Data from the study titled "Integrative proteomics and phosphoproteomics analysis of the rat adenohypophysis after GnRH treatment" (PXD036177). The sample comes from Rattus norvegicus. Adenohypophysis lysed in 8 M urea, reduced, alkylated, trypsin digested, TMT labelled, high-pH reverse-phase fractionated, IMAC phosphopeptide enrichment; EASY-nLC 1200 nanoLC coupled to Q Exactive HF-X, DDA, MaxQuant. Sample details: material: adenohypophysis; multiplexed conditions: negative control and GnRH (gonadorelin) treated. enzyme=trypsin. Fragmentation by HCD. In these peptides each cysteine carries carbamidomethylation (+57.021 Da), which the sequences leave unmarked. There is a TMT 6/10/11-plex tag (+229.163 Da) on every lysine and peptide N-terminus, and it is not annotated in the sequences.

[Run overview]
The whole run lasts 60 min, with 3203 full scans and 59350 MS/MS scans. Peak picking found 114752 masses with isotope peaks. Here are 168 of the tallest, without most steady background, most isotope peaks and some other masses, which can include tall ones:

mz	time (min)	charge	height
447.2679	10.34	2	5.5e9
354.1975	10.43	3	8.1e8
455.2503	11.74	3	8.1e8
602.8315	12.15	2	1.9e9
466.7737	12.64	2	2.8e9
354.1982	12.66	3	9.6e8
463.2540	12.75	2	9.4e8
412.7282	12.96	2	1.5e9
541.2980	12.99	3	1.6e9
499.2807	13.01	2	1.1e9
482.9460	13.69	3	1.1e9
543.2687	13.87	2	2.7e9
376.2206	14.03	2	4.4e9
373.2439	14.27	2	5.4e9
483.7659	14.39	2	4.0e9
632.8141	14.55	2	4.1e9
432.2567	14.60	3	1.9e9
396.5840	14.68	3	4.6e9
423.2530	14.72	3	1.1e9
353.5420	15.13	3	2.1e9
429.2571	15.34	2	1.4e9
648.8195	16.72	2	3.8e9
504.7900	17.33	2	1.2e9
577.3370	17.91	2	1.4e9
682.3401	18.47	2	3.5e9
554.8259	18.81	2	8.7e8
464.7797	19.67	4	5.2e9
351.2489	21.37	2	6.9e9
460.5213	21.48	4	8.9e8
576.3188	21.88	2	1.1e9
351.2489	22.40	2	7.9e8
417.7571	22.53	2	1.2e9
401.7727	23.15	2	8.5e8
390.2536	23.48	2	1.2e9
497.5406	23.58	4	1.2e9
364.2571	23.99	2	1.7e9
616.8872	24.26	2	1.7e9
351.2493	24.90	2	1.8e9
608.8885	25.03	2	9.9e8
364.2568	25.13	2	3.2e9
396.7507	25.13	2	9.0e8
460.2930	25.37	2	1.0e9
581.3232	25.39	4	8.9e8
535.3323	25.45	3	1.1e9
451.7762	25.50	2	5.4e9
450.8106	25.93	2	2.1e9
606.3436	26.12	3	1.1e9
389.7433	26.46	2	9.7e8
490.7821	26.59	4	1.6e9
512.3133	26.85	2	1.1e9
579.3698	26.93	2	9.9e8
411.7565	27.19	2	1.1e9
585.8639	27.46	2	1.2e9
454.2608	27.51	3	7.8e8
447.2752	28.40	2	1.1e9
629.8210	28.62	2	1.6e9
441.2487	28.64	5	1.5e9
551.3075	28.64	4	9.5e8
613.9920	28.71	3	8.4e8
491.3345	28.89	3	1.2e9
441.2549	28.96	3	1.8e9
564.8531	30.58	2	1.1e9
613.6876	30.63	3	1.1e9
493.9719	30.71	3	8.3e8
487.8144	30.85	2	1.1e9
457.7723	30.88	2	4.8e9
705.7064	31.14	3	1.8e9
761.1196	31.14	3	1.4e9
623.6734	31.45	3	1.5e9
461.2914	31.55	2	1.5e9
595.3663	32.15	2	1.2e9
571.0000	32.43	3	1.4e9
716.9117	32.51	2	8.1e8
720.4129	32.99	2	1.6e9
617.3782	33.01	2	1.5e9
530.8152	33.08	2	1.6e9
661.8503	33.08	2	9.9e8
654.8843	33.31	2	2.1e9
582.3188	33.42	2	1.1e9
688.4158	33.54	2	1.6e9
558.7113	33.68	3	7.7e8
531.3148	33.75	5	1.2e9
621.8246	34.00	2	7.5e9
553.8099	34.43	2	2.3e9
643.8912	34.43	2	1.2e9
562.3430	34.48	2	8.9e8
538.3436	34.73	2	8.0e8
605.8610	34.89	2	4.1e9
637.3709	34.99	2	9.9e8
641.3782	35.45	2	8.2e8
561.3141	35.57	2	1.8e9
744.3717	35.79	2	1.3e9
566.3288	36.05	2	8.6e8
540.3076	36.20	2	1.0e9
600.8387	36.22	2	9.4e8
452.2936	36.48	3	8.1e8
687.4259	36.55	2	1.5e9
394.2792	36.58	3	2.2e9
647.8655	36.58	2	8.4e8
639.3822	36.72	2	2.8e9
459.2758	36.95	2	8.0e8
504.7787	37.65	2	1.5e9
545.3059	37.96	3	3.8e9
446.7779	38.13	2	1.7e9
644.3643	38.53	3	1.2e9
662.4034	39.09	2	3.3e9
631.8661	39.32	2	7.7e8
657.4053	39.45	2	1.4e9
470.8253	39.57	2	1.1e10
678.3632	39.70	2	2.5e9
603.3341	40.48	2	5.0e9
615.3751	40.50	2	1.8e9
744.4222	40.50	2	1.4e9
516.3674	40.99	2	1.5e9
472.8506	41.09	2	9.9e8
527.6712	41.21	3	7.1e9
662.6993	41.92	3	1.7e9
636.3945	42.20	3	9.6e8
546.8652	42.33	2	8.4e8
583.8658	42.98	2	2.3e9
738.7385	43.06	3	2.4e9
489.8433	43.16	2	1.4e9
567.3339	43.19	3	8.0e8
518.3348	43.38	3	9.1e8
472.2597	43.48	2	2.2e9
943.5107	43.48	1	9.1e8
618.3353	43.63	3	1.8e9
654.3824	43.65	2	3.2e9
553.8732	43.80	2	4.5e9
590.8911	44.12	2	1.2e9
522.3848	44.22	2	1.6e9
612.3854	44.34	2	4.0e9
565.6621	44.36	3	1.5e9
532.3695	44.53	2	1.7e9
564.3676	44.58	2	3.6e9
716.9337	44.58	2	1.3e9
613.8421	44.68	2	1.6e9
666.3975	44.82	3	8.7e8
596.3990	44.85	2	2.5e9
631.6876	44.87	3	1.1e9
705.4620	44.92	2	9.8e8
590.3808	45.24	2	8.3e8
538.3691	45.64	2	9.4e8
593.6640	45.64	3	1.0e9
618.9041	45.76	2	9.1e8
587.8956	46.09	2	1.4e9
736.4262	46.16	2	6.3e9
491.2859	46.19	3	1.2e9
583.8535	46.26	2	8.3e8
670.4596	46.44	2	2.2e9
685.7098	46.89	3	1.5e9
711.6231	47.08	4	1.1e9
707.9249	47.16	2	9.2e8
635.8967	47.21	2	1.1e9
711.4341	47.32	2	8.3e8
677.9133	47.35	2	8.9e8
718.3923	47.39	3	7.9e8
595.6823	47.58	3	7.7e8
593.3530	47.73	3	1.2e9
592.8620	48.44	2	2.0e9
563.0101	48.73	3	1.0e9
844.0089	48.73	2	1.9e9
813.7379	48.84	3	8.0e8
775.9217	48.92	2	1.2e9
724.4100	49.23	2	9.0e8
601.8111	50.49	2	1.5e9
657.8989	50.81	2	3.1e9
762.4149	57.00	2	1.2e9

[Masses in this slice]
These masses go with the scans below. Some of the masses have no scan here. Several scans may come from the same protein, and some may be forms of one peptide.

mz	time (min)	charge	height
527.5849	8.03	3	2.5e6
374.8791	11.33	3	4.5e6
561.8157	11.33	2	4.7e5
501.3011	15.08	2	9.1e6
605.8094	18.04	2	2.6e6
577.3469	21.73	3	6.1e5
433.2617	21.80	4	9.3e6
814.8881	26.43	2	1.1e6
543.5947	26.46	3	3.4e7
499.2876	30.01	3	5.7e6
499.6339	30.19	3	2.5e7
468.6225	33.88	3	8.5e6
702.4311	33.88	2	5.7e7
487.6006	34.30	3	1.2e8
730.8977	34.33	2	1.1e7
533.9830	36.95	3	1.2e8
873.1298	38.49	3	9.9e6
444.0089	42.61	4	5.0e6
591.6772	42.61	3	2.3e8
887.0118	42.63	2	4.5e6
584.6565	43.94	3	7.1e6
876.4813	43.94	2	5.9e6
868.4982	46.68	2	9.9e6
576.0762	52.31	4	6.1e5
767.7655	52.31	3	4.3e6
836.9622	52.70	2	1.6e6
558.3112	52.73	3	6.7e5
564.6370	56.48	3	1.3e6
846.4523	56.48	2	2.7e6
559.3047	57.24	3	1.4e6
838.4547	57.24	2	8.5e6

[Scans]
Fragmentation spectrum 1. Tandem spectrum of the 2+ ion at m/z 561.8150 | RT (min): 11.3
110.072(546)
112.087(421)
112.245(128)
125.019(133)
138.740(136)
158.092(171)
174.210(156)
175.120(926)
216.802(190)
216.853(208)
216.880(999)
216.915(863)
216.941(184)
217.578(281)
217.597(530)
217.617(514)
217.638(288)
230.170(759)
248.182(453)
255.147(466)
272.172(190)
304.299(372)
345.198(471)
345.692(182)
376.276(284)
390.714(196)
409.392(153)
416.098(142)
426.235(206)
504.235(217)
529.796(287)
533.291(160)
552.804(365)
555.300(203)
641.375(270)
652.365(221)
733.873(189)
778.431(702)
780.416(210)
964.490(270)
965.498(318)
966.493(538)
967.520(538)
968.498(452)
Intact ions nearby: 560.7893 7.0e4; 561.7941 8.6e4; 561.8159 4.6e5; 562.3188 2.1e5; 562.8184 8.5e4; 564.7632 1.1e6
Identified fragments:
y1: 175.12
cleaved tag: 230.17
y7: 778.43
immonium H: 110.07
b1: 345.20
y2-NH3: 255.15
immonium R-NH3: 112.09
parent-H2O(2+): 552.80
y6: 641.38
b4: 652.37
b5: 780.42
b6(2+): 426.24
b5(2+): 390.71
y2: 272.17
y1-NH3: 158.09
Candidate peptides:
1) DHGLQAPR (confident)

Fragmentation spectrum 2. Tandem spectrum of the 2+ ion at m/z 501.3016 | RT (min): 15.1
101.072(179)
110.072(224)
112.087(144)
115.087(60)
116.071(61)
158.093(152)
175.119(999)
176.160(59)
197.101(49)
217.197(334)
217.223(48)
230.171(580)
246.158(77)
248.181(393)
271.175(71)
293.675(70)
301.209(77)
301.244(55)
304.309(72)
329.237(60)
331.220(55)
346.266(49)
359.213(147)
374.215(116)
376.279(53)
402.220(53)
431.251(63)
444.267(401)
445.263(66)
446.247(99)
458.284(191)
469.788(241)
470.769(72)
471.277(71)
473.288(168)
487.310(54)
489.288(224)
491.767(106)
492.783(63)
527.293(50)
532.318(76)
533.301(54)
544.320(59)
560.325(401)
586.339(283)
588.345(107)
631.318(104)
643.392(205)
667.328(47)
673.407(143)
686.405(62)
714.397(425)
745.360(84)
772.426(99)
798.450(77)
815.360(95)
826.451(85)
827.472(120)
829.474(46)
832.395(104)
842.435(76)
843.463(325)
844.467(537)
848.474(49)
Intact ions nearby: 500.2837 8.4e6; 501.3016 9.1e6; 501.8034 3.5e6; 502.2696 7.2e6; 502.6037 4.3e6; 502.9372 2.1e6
Identified fragments:
y1: 175.12
cleaved tag: 230.17
b5: 714.40
y6: 643.39
b2: 458.28
y4: 473.29
y1-NH3: 158.09
b1: 359.21
immonium R-NH3: 112.09
b6: 827.47
y2-NH3: 271.18
parent-NH3(2+): 492.78
a5: 686.41
y5: 544.32
a1: 331.22
y5-NH3: 527.29
Candidate peptides:
1) EVANAIR (leaning)

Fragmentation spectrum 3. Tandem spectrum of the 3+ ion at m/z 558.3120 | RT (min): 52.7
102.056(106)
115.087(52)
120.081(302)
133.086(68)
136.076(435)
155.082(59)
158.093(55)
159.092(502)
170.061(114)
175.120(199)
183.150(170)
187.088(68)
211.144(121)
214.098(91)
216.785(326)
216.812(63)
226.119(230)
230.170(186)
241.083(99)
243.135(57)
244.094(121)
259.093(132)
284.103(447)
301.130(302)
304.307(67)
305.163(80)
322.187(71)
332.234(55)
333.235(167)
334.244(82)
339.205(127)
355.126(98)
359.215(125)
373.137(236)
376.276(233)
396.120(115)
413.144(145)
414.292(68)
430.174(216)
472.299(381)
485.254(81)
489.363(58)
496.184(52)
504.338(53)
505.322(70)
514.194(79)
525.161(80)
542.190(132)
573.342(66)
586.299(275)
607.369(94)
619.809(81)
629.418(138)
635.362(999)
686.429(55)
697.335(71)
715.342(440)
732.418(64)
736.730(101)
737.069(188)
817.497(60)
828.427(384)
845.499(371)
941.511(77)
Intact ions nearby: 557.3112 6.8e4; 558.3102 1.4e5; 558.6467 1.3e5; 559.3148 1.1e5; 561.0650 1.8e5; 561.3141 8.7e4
Identified fragments:
b3: 635.36
y5: 715.34
immonium Y: 136.08
y6: 828.43
b2: 472.30
b5: 845.50
immonium F: 120.08
y4: 586.30
y1: 175.12
cleaved tag: 230.17
int PL-CO: 183.15
b1: 359.22
int PL: 211.14
immonium E: 102.06
a3: 607.37
y3: 485.25
y2-NH3: 305.16
y7: 941.51
y5-H2O: 697.34
y2: 322.19
b4: 732.42
int IE: 243.14
y1-NH3: 158.09
Candidate peptides:
1) ELYPLIETYFR (confident)

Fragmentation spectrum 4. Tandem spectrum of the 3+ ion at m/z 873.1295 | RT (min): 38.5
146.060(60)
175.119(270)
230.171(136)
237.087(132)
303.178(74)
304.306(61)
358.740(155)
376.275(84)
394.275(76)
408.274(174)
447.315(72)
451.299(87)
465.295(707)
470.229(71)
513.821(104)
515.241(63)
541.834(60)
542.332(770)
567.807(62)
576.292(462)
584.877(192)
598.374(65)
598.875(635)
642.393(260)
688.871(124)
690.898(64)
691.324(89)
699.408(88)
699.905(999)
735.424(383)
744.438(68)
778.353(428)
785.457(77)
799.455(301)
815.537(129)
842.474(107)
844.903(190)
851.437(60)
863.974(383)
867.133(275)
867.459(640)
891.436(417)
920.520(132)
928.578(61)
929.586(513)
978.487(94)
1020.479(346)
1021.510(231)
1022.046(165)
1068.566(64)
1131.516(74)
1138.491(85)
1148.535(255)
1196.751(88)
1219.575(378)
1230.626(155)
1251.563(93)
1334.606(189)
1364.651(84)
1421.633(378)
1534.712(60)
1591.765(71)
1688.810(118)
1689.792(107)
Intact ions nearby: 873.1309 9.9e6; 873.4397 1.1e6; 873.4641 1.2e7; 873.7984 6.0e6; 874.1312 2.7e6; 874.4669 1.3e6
Identified fragments:
b9(2+): 699.91
b6(2+): 542.33
b4(2+): 465.30
parent-NH3(3+): 867.46
b7(2+): 598.88
b4: 929.59
y4: 576.29
y6: 778.35
y7: 891.44
b10(2+): 735.42
b12(2+): 863.97
y10: 1219.58
y12: 1421.63
y8: 1020.48
b11(2+): 799.46
parent-H2O(3+): 867.13
y1: 175.12
b8(2+): 642.39
y9: 1148.54
y15(2+): 844.90
y11: 1334.61
b3(2+): 408.27
b2(2+): 358.74
cleaved tag: 230.17
b13(2+): 920.52
b3: 815.54
y15: 1688.81
b5(2+): 513.82
y5: 691.32
b7: 1196.75
y2: 303.18
y9-NH3: 1131.52
int PGLSD: 470.23
b9-H2O(2+): 690.90
y13: 1534.71
Candidate peptides:
1) KEVNPGLSDAQELSDCLQR (confident)

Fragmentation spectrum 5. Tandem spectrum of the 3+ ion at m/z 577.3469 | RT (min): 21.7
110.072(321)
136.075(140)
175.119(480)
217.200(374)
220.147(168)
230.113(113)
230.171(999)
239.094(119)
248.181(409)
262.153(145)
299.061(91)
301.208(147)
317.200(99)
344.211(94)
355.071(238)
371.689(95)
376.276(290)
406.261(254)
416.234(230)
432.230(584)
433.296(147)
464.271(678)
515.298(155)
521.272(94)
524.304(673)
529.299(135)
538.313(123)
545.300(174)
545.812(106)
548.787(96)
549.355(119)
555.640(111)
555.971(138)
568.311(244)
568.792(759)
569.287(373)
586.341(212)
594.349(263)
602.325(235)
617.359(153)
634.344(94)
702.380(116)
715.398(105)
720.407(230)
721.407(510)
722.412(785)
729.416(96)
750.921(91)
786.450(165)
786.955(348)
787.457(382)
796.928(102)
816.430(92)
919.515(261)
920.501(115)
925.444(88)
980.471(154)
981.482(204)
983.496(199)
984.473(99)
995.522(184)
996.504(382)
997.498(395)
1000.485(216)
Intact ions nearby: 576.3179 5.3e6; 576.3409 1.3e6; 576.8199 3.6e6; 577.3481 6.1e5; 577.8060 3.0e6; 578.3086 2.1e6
Identified fragments:
cleaved tag: 230.17
immonium H: 110.07
y1: 376.28
y3: 594.35
y6: 919.52
b3(2+): 406.26
b1: 317.20
Candidate peptides:
1) SHKPLDMSK (fairly confident)

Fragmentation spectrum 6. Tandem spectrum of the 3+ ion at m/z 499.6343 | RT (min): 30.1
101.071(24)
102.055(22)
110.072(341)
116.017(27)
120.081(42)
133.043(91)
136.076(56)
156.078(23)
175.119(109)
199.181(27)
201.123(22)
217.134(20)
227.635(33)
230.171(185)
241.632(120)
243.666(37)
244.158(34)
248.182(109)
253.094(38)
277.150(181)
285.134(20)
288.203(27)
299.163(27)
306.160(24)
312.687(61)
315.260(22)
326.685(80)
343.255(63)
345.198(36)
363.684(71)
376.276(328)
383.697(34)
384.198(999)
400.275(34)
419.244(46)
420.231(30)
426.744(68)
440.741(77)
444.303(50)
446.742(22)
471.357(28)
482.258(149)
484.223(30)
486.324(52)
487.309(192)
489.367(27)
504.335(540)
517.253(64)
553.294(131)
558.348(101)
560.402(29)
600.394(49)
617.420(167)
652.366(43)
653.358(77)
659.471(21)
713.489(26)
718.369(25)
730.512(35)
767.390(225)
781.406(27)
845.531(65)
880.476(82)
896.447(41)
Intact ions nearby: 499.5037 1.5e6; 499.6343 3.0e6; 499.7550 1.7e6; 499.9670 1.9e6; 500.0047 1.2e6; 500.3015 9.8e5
Identified fragments:
b5(2+): 384.20
y2: 504.34
immonium H: 110.07
y1: 376.28
b5: 767.39
y2-NH3: 487.31
cleaved tag: 230.17
b3(2+): 277.15
y3: 617.42
b2: 482.26
b3: 553.29
b2(2+): 241.63
b6: 880.48
b4(2+): 326.69
b6(2+): 440.74
y5: 845.53
y2-H2O: 486.32
y3-NH3: 600.39
b4: 652.37
b1: 345.20
y2-NH3(2+): 244.16
immonium Q: 101.07
Candidate peptides:
1) DHAVDLIQK (confident)

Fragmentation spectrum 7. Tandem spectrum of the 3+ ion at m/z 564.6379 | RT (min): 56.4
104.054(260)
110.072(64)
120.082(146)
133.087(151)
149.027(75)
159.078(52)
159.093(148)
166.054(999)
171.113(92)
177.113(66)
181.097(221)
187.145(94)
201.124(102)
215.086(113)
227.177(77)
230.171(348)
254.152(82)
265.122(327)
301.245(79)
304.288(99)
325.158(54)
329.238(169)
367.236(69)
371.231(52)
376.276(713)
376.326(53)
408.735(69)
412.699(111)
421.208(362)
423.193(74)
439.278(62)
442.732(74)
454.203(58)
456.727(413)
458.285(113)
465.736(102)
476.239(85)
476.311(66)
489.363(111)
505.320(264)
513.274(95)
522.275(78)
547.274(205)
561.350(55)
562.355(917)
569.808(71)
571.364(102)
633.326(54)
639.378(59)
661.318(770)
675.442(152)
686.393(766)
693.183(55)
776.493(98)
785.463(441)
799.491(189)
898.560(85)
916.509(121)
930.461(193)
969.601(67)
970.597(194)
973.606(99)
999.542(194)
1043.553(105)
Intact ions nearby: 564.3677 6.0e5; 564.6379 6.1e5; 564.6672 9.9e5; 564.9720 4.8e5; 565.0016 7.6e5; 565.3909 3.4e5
Identified fragments:
y1: 166.05
b4: 661.32
cleaved tag: 230.17
y2: 265.12
immonium M: 104.05
b3: 547.27
b7: 930.46
y9-H2O: 916.51
b8: 1043.55
y2-CH4SO: 201.12
b2: 476.24
y4: 423.19
a4: 633.33
int LSAV: 371.23
Candidate peptides:
1) DMANPTALLLSAVM[+15.9949] (confident)

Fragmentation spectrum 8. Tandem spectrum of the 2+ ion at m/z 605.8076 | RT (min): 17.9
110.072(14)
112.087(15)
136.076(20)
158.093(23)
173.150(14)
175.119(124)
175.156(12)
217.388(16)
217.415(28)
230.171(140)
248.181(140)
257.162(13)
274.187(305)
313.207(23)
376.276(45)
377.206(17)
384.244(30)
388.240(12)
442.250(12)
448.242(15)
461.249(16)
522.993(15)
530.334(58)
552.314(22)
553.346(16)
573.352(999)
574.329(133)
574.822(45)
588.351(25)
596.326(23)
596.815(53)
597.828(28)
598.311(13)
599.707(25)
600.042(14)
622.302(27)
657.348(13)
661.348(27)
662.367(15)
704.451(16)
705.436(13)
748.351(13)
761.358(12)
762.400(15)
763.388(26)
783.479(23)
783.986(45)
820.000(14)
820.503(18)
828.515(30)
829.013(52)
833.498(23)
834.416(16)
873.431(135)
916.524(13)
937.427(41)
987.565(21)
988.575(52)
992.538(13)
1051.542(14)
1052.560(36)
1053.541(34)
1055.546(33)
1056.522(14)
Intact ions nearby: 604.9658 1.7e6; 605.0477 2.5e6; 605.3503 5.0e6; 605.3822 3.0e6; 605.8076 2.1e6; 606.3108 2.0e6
Identified fragments:
y2: 274.19
cleaved tag: 230.17
b7-CH4SO: 873.43
y1: 175.12
b7: 937.43
b2-CH4SO: 384.24
y1-NH3: 158.09
immonium Y: 136.08
b1: 377.21
y8: 834.42
immonium R-NH3: 112.09
b2: 448.24
y2-NH3: 257.16
Candidate peptides:
1) M[+15.9949]APGYGDVR (fairly confident)

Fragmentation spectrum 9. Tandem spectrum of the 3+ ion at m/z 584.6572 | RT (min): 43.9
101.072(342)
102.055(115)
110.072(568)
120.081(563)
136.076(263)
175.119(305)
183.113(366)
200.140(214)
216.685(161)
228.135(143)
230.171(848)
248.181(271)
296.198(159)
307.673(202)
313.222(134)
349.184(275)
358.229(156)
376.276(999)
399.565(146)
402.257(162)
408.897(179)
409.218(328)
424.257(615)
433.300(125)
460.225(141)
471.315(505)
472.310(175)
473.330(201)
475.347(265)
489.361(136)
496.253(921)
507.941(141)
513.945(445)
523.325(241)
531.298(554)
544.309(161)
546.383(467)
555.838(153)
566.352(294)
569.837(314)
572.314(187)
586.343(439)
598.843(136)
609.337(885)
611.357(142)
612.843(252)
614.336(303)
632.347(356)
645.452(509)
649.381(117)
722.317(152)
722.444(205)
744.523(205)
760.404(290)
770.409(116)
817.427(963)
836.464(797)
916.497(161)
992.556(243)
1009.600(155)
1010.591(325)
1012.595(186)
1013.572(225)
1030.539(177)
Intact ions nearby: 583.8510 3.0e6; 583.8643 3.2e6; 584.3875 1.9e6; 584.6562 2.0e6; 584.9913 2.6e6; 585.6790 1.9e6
Identified fragments:
b6: 817.43
y4: 496.25
y5: 609.34
cleaved tag: 230.17
y7: 836.46
immonium F: 120.08
b3: 531.30
b4: 632.35
immonium Q: 101.07
y1: 175.12
b4-H2O: 614.34
b5: 760.40
y3: 349.18
y9: 992.56
b8: 1030.54
b2: 402.26
b7: 916.50
immonium E: 102.06
Candidate peptides:
1) ATETQGVNLLFSSR (confident)

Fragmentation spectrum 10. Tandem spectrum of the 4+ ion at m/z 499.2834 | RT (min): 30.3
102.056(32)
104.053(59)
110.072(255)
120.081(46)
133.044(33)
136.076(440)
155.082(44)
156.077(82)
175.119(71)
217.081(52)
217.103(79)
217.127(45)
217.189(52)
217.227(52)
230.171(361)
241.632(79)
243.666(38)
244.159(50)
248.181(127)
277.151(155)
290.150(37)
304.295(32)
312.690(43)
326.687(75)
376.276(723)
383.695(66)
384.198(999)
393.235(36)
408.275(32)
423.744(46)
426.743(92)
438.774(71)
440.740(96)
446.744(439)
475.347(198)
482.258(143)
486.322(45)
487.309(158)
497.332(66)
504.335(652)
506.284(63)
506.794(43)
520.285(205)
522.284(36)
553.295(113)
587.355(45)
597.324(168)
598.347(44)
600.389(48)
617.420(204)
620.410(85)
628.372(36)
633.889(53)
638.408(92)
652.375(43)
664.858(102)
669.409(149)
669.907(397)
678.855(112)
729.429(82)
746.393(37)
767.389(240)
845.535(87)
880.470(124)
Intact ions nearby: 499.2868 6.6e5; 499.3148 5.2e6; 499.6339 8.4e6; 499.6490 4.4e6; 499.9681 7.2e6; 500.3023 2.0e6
Identified fragments:
y1: 376.28
immonium Y: 136.08
cleaved tag: 230.17
b4(2+): 520.29
y2: 475.35
b6(2+): 597.32
b7(2+): 678.86
y3: 638.41
b1: 393.24
immonium C(cam): 133.04
immonium E: 102.06
Candidate peptides:
1) YECKPGYYVK (leaning)
Probably mixed in: DHAVDLIQK, charge 3, m/z 499.63; its peaks: b2 482.26, y2 504.34, b3 553.30, y3 617.42, b5 767.39, y5 845.54, b6 880.47

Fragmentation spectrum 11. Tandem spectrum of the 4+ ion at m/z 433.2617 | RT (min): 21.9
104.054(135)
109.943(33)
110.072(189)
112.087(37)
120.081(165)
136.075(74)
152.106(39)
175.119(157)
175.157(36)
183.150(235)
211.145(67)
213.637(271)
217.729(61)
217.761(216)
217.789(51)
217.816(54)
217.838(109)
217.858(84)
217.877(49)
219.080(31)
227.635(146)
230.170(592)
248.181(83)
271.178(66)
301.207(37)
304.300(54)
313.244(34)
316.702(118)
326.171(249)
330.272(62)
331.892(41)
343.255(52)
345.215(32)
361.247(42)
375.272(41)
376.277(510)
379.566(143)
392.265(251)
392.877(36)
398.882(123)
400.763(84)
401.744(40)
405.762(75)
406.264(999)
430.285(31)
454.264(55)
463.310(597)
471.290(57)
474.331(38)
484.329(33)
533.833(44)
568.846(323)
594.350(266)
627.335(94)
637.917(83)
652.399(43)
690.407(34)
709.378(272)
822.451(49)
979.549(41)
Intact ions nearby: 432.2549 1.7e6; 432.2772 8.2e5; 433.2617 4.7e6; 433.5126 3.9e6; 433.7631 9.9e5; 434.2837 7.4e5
Same neutral mass as scan 5, at another charge and at about the same time. The peaks in common include that scan's b3(2+), y1 and y3.
Identified fragments:
b3(2+): 406.26
y2: 463.31
cleaved tag: 230.17
y1: 376.28
b6(2+): 568.85
y4: 709.38
y3: 594.35
int PLD: 326.17
int PL-CO: 183.15
immonium H: 110.07
b2(2+): 227.64
b6(3+): 379.57
immonium M: 104.05
int PL: 211.15
b3(3+): 271.18
b2: 454.26
int MS: 219.08
Candidate peptides:
1) SHKPLDMSK (confident)

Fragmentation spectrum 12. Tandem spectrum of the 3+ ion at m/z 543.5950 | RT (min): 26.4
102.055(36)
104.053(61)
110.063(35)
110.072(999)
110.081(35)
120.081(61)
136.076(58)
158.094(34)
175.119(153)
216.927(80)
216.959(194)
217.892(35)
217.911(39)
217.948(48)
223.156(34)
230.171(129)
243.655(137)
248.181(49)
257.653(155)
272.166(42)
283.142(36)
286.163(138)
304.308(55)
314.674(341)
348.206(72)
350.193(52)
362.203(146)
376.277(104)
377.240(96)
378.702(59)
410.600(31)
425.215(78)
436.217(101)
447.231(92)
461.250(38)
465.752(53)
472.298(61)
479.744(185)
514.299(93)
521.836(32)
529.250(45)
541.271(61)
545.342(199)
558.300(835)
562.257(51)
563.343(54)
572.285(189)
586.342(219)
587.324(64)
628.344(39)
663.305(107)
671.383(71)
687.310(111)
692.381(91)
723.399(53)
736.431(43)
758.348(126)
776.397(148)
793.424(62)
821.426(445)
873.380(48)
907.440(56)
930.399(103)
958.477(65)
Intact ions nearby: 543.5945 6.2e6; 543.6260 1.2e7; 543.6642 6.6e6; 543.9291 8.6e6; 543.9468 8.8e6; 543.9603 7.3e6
Identified fragments:
immonium H: 110.07
b4(2+): 314.67
y4: 572.29
b2(2+): 257.65
y1: 175.12
b3(2+): 286.16
cleaved tag: 230.17
y6: 758.35
y5: 687.31
y8: 930.40
b7(2+): 436.22
b1: 377.24
b2: 514.30
y3: 425.22
immonium F: 120.08
b6(2+): 378.70
immonium Y: 136.08
b5(2+): 350.19
y7: 873.38
b9(2+): 529.25
b4: 628.34
y1-NH3: 158.09
Candidate peptides:
1) FHGGAGDADFSYR (confident)
Probably mixed in: ELNHMLTDTGNR, charge 3, m/z 543.95; its peaks: y4 447.23, b2 472.30, y5 562.26, b3 586.34, y6 663.31, b4 723.40, y7 776.40

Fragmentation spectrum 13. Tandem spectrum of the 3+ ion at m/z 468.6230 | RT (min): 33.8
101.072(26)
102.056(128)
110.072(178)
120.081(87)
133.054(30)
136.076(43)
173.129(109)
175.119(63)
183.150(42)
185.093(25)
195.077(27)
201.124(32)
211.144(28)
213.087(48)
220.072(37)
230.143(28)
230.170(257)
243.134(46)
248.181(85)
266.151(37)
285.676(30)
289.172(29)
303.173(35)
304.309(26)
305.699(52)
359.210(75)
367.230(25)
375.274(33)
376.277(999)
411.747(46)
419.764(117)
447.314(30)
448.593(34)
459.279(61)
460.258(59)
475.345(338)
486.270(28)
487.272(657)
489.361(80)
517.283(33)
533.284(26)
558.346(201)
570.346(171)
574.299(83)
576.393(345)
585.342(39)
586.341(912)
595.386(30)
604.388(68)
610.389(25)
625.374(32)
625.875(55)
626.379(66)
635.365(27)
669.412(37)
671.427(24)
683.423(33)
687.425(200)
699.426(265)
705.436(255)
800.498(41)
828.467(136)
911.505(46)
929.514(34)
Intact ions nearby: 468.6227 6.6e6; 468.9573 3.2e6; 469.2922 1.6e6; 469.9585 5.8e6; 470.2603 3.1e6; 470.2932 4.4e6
Identified fragments:
y1: 376.28
b3: 586.34
b2: 487.27
y3: 576.39
y2: 475.35
b4: 699.43
cleaved tag: 230.17
y4: 705.44
a3: 558.35
y4-H2O: 687.43
b5: 828.47
immonium E: 102.06
int TV-CO: 173.13
b1: 359.21
a2: 459.28
b6-H2O: 911.51
int LE: 243.13
b6: 929.51
int TV: 201.12
immonium Q: 101.07
a4: 671.43
Candidate peptides:
1) EQVLETVK (confident)

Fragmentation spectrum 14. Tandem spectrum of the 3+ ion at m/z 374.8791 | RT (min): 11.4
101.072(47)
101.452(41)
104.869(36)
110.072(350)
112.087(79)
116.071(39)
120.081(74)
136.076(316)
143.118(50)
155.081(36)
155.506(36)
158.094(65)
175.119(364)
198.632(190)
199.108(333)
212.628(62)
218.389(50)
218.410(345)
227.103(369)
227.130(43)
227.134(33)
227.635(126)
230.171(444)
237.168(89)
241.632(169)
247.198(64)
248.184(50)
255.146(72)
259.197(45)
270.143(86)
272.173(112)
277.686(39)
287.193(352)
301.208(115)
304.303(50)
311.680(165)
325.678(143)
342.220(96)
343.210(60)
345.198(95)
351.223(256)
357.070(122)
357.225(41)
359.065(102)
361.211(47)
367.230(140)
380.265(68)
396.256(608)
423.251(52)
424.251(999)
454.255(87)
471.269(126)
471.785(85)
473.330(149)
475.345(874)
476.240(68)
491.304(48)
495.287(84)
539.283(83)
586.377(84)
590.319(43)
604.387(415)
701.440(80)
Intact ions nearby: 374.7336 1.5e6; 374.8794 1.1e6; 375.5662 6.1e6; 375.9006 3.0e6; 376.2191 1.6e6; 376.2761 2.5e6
Same neutral mass as scan 1, at another charge and at about the same time. Recurring here: that scan's b1, y1 and y2.
Identified fragments:
cleaved tag: 230.17
y1: 175.12
immonium H: 110.07
b2(2+): 241.63
y4: 471.27
y2: 272.17
b1: 345.20
b3(2+): 270.14
b3: 539.28
immonium R-NH3: 112.09
y2-NH3: 255.15
y1-NH3: 158.09
y3: 343.21
immonium Q: 101.07
Candidate peptides:
1) DHGLQAPR (confident)

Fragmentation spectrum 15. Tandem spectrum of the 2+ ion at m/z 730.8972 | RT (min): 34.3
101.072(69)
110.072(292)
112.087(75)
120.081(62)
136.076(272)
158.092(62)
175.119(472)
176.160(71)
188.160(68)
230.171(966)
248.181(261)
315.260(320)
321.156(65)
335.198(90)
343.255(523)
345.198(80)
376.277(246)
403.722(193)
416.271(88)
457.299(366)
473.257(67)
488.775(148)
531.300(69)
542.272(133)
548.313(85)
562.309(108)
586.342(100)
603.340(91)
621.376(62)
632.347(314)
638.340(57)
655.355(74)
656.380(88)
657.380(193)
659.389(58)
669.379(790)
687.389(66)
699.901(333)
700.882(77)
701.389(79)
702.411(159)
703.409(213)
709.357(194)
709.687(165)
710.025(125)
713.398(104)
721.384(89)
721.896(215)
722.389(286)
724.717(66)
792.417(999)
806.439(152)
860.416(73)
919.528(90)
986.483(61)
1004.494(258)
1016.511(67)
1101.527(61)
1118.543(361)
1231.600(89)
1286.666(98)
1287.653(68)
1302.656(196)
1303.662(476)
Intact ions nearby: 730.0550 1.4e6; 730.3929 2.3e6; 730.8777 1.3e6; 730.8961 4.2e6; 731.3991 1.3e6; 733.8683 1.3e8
Identified fragments:
y6: 792.42
cleaved tag: 230.17
b4: 669.38
b1: 343.26
y1: 175.12
b2: 457.30
y9: 1118.54
a1: 315.26
immonium H: 110.07
parent-NH3(2+): 722.39
immonium Y: 136.08
y8: 1004.49
parent-H2O(2+): 721.90
b5(2+): 403.72
b5: 806.44
b7(2+): 488.78
y4: 542.27
b8(2+): 562.31
b9: 1286.67
b6: 919.53
immonium R-NH3: 112.09
y5: 655.36
y2-NH3: 321.16
y1-NH3: 158.09
immonium F: 120.08
y9-NH3: 1101.53
y8-H2O: 986.48
y5-NH3: 638.34
Candidate peptides:
1) INPDHIGFYR (confident)

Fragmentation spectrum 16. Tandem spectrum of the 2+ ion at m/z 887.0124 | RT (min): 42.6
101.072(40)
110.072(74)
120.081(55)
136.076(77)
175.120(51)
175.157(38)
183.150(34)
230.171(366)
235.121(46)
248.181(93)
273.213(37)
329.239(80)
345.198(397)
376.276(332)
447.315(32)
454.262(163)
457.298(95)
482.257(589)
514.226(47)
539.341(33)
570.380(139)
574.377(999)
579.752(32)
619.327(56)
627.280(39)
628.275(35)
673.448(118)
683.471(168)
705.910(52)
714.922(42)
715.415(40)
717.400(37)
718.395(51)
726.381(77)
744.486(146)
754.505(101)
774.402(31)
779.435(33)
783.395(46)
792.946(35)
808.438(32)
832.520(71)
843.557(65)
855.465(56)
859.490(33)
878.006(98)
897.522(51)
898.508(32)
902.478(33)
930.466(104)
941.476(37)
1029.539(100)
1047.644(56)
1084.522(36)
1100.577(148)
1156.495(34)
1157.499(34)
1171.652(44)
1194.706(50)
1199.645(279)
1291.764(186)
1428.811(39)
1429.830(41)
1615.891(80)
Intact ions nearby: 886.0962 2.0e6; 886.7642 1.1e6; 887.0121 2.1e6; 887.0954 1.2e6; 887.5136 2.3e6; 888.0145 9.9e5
Identified fragments:
y3: 574.38
b2: 482.26
b1: 345.20
cleaved tag: 230.17
y1: 376.28
b9: 1199.65
y10: 1291.76
a2: 454.26
b8: 1100.58
y5: 744.49
y4: 673.45
b6: 930.47
b7: 1029.54
parent-H2O(2+): 878.01
b4: 726.38
immonium H: 110.07
y6: 843.56
int PFGFVA: 619.33
y8: 1047.64
immonium F: 120.08
y11-H2O(2+): 705.91
y9: 1194.71
int HP: 235.12
b5: 783.40
a9: 1171.65
y11(2+): 714.92
y11: 1428.81
a6: 902.48
Candidate peptides:
1) DHPFGFVAVPTK (confident)

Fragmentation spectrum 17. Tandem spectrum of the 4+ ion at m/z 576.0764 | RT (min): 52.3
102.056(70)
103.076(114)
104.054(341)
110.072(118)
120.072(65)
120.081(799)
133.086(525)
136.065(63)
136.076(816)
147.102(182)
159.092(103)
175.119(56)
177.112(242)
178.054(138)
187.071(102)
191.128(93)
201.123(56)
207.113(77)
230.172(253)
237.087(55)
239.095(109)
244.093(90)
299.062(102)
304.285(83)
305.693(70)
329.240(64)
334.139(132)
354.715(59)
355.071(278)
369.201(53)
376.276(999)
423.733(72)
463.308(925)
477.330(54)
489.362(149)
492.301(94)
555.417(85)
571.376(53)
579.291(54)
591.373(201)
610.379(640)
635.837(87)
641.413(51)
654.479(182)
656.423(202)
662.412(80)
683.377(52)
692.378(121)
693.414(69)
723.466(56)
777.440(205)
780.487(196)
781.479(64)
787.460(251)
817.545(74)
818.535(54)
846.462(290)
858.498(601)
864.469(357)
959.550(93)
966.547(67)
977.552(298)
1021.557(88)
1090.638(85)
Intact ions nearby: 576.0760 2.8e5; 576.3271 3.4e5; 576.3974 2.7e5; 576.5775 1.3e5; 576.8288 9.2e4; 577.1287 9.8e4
Identified fragments:
y1: 376.28
y2: 463.31
immonium Y: 136.08
immonium F: 120.08
y3: 610.38
b6: 864.47
b7: 977.55
b6-H2O: 846.46
cleaved tag: 230.17
b5: 777.44
b3: 591.37
y5: 780.49
int AD: 187.07
b2: 492.30
b7-H2O: 959.55
int GEG: 244.09
b8: 1090.64
b4: 662.41
immonium E: 102.06
y3(2+): 305.69
y7: 966.55
b1: 329.24
y4: 723.47
int SL: 201.12
Candidate peptides:
1) VYVADSLISSAGEGLFSK (confident)

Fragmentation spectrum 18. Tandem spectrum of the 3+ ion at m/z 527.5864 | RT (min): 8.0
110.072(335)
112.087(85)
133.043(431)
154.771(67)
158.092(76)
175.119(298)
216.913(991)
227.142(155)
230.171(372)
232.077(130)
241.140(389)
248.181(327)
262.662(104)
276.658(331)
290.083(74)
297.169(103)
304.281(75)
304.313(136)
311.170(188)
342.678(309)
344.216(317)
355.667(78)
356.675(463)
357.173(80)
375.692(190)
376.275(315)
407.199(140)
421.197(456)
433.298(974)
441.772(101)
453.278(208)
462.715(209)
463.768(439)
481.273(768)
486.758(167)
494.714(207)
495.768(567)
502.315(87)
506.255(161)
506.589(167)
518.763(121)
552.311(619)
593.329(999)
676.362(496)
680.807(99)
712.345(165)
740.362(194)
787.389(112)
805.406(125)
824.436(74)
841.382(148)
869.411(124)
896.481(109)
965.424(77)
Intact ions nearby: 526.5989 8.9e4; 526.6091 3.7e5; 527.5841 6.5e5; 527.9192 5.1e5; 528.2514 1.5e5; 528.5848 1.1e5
Identified fragments:
y3: 593.33
y2: 433.30
b2: 481.27
b3: 552.31
b4(2+): 356.68
b5(2+): 421.20
immonium C(cam): 133.04
b2(2+): 241.14
cleaved tag: 230.17
immonium H: 110.07
b3(2+): 276.66
b1: 344.22
y1: 376.28
a2: 453.28
b6(2+): 494.71
y4: 740.36
parent-CH4SO(3+) M+1: 506.59
b4: 712.35
parent-CH4SO(3+): 506.26
b5: 841.38
int AC: 232.08
y5-CH4SO: 805.41
y5: 869.41
y3(2+): 297.17
int CE: 290.08
Candidate peptides:
1) NHACEM[+15.9949]CGK (confident)

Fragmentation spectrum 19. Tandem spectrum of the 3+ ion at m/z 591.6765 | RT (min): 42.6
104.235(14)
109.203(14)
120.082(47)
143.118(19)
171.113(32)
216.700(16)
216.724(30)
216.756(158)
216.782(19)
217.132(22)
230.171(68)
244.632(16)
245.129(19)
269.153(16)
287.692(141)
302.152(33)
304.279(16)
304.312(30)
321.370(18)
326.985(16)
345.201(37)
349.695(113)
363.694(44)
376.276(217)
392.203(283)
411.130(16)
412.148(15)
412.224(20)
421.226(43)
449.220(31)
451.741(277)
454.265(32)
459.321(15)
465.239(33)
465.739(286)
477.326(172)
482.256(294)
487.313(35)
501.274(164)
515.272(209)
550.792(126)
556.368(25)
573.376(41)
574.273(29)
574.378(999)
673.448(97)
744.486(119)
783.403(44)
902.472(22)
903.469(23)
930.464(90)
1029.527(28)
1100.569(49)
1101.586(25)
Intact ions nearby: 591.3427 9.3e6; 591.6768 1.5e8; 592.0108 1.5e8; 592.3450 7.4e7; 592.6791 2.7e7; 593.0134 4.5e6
The same neutral mass as scan 16, at another charge and at about the same time. The peaks in common include scan 16's b5, b6, b7, b8, y1, y3, y4 and y5.
Identified fragments:
y3: 574.38
b2: 482.26
b6(2+): 465.74
b5(2+): 392.20
y1: 376.28
b7(2+): 515.27
y2: 477.33
y3(2+): 287.69
b8(2+): 550.79
y5: 744.49
y4: 673.45
b6: 930.46
cleaved tag: 230.17
b8: 1100.57
immonium F: 120.08
b5: 783.40
b4(2+): 363.69
b1: 345.20
int PFG: 302.15
a2: 454.27
int VA: 171.11
int PFGF: 449.22
b7: 1029.53
y3-H2O: 556.37
a6 M+1: 903.47
a6: 902.47
int PF-CO: 217.13
int PF: 245.13
int VA-CO: 143.12
y2-H2O: 459.32
Candidate peptides:
1) DHPFGFVAVPTK (confident)

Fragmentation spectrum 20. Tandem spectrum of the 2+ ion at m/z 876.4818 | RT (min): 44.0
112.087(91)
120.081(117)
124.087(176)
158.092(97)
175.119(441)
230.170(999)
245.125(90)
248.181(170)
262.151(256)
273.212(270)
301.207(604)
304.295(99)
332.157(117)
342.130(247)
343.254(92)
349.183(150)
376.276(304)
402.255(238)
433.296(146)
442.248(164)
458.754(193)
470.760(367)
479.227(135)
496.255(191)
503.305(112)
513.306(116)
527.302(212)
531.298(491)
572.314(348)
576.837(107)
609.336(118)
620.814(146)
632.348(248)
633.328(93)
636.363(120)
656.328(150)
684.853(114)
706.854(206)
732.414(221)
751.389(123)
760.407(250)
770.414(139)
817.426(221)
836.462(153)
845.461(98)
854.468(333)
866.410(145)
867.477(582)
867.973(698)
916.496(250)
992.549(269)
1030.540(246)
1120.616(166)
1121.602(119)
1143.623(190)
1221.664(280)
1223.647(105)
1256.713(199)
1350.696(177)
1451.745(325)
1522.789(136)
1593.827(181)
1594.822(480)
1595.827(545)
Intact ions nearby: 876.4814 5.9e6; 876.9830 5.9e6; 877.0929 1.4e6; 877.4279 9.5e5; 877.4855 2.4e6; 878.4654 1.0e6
Same neutral mass as scan 9, in a different charge state and at about the same time. Shared peaks include that scan's b7, b8, y1, y3, y4, y5, y7 and y9.
Identified fragments:
cleaved tag: 230.17
parent-NH3(2+): 867.97
b1: 301.21
parent-H2O(2+): 867.48
b3: 531.30
y1: 175.12
y13: 1451.75
y11: 1221.66
a1: 273.21
y9: 992.55
y2: 262.15
b5: 760.41
b7: 916.50
b4: 632.35
b8: 1030.54
b2: 402.26
a5: 732.41
b6: 817.43
b10: 1256.71
y4: 496.26
b9: 1143.62
y12: 1350.70
y10: 1120.62
y7: 836.46
y3: 349.18
y4-NH3: 479.23
y5: 609.34
y3-NH3: 332.16
immonium F: 120.08
a3: 503.31
y1-NH3: 158.09
immonium R-NH3: 112.09
y2-NH3: 245.13
Candidate peptides:
1) ATETQGVNLLFSSR (confident)

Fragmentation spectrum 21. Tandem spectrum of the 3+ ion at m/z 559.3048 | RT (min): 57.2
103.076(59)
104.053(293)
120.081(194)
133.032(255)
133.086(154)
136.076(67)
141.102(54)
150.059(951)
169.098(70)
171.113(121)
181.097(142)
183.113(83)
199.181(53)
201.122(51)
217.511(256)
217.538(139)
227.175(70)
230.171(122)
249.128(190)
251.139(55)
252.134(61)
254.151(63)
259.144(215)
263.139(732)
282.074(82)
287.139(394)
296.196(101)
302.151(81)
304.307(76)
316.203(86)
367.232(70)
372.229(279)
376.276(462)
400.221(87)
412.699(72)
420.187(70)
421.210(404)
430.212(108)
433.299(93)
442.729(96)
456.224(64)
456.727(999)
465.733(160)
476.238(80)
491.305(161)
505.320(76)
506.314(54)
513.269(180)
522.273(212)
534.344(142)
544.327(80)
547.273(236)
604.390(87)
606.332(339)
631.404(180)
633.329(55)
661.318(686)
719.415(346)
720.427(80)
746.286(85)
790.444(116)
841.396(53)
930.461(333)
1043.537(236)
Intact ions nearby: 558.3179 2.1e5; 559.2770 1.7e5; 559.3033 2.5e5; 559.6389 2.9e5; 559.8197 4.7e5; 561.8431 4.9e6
Against scan 7, this peptide measures about 16.00 Da lighter. Recurring here: that scan's b2, b3, b4, b7 and b8. Shifted by that mass: that scan's y1 to 150.06, y2 to 249.13.
Identified fragments:
y1: 150.06
b4: 661.32
b7: 930.46
immonium M: 104.05
b3: 547.27
b8: 1043.54
y2: 249.13
cleaved tag: 230.17
y3-H2O: 302.15
b2: 476.24
b6-H2O: 841.40
Candidate peptides:
1) DMANPTALLLSAVM (confident)

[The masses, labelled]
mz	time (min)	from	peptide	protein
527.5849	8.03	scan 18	NHACEM[+15.9949]CGK	Maz
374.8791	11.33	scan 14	DHGLQAPR	Maz
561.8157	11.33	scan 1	DHGLQAPR	Maz
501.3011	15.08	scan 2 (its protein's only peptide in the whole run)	EVANAIR (uncertain)	RCG22783 (A6JYF2), if the peptide is right (rests on one peptide)
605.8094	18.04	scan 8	M[+15.9949]APGYGDVR	Trappc13
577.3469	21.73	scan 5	SHKPLDMSK	C4
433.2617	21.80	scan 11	SHKPLDMSK	C4
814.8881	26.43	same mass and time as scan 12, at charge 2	FHGGAGDADFSYR	Clcc1
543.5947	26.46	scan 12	FHGGAGDADFSYR	Clcc1
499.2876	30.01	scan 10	YECKPGYYVK (uncertain)	Pappa2, if the peptide is right
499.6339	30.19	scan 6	DHAVDLIQK	C4
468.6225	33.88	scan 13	EQVLETVK	Enpep
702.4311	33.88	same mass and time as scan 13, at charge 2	EQVLETVK	Enpep
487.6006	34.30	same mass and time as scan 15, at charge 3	INPDHIGFYR	Enpep
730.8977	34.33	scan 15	INPDHIGFYR	Enpep
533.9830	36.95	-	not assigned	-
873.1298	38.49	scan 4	KEVNPGLSDAQELSDCLQR	Clcc1
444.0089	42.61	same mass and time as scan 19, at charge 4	DHPFGFVAVPTK	Ube2i
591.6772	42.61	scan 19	DHPFGFVAVPTK	Ube2i
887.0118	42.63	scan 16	DHPFGFVAVPTK	Ube2i
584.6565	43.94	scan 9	ATETQGVNLLFSSR	C4
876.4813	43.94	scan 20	ATETQGVNLLFSSR	C4
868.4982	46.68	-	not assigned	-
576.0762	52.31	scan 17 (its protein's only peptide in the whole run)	VYVADSLISSAGEGLFSK	Setd7 (rests on one peptide)
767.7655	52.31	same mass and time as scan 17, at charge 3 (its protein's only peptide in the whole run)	VYVADSLISSAGEGLFSK	Setd7 (rests on one peptide)
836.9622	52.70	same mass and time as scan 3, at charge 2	ELYPLIETYFR	Enpep
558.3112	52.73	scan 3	ELYPLIETYFR	Enpep
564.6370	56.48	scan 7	DMANPTALLLSAVM[+15.9949]	Idh3a
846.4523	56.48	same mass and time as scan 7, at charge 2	DMANPTALLLSAVM[+15.9949]	Idh3a
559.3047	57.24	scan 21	DMANPTALLLSAVM	Idh3a
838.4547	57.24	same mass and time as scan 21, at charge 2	DMANPTALLLSAVM	Idh3a

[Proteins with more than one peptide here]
- Scans 1, 14 and 18: 2 peptides of MYC associated zinc finger protein (Maz, A0A8I5YBK6). These scans cover residues 465-473 and 628-635 of its 680 residues.
- Scans 3, 13 and 15: 3 peptides of Glutamyl aminopeptidase (Enpep, P50123). These scans cover residues 610-619, 702-712 and 917-924 of its 945 residues.
- Scans 4 and 12: 2 peptides of Chloride channel CLIC-like protein 1 (Clcc1, Q9WU61). These scans cover residues 52-70 and 389-401 of its 541 residues.
- Scans 5, 6, 9, 11 and 20: 3 peptides of Complement C4 (C4, P08649). These scans cover residues 122-135, 613-621 and 1038-1046 of its 1737 residues.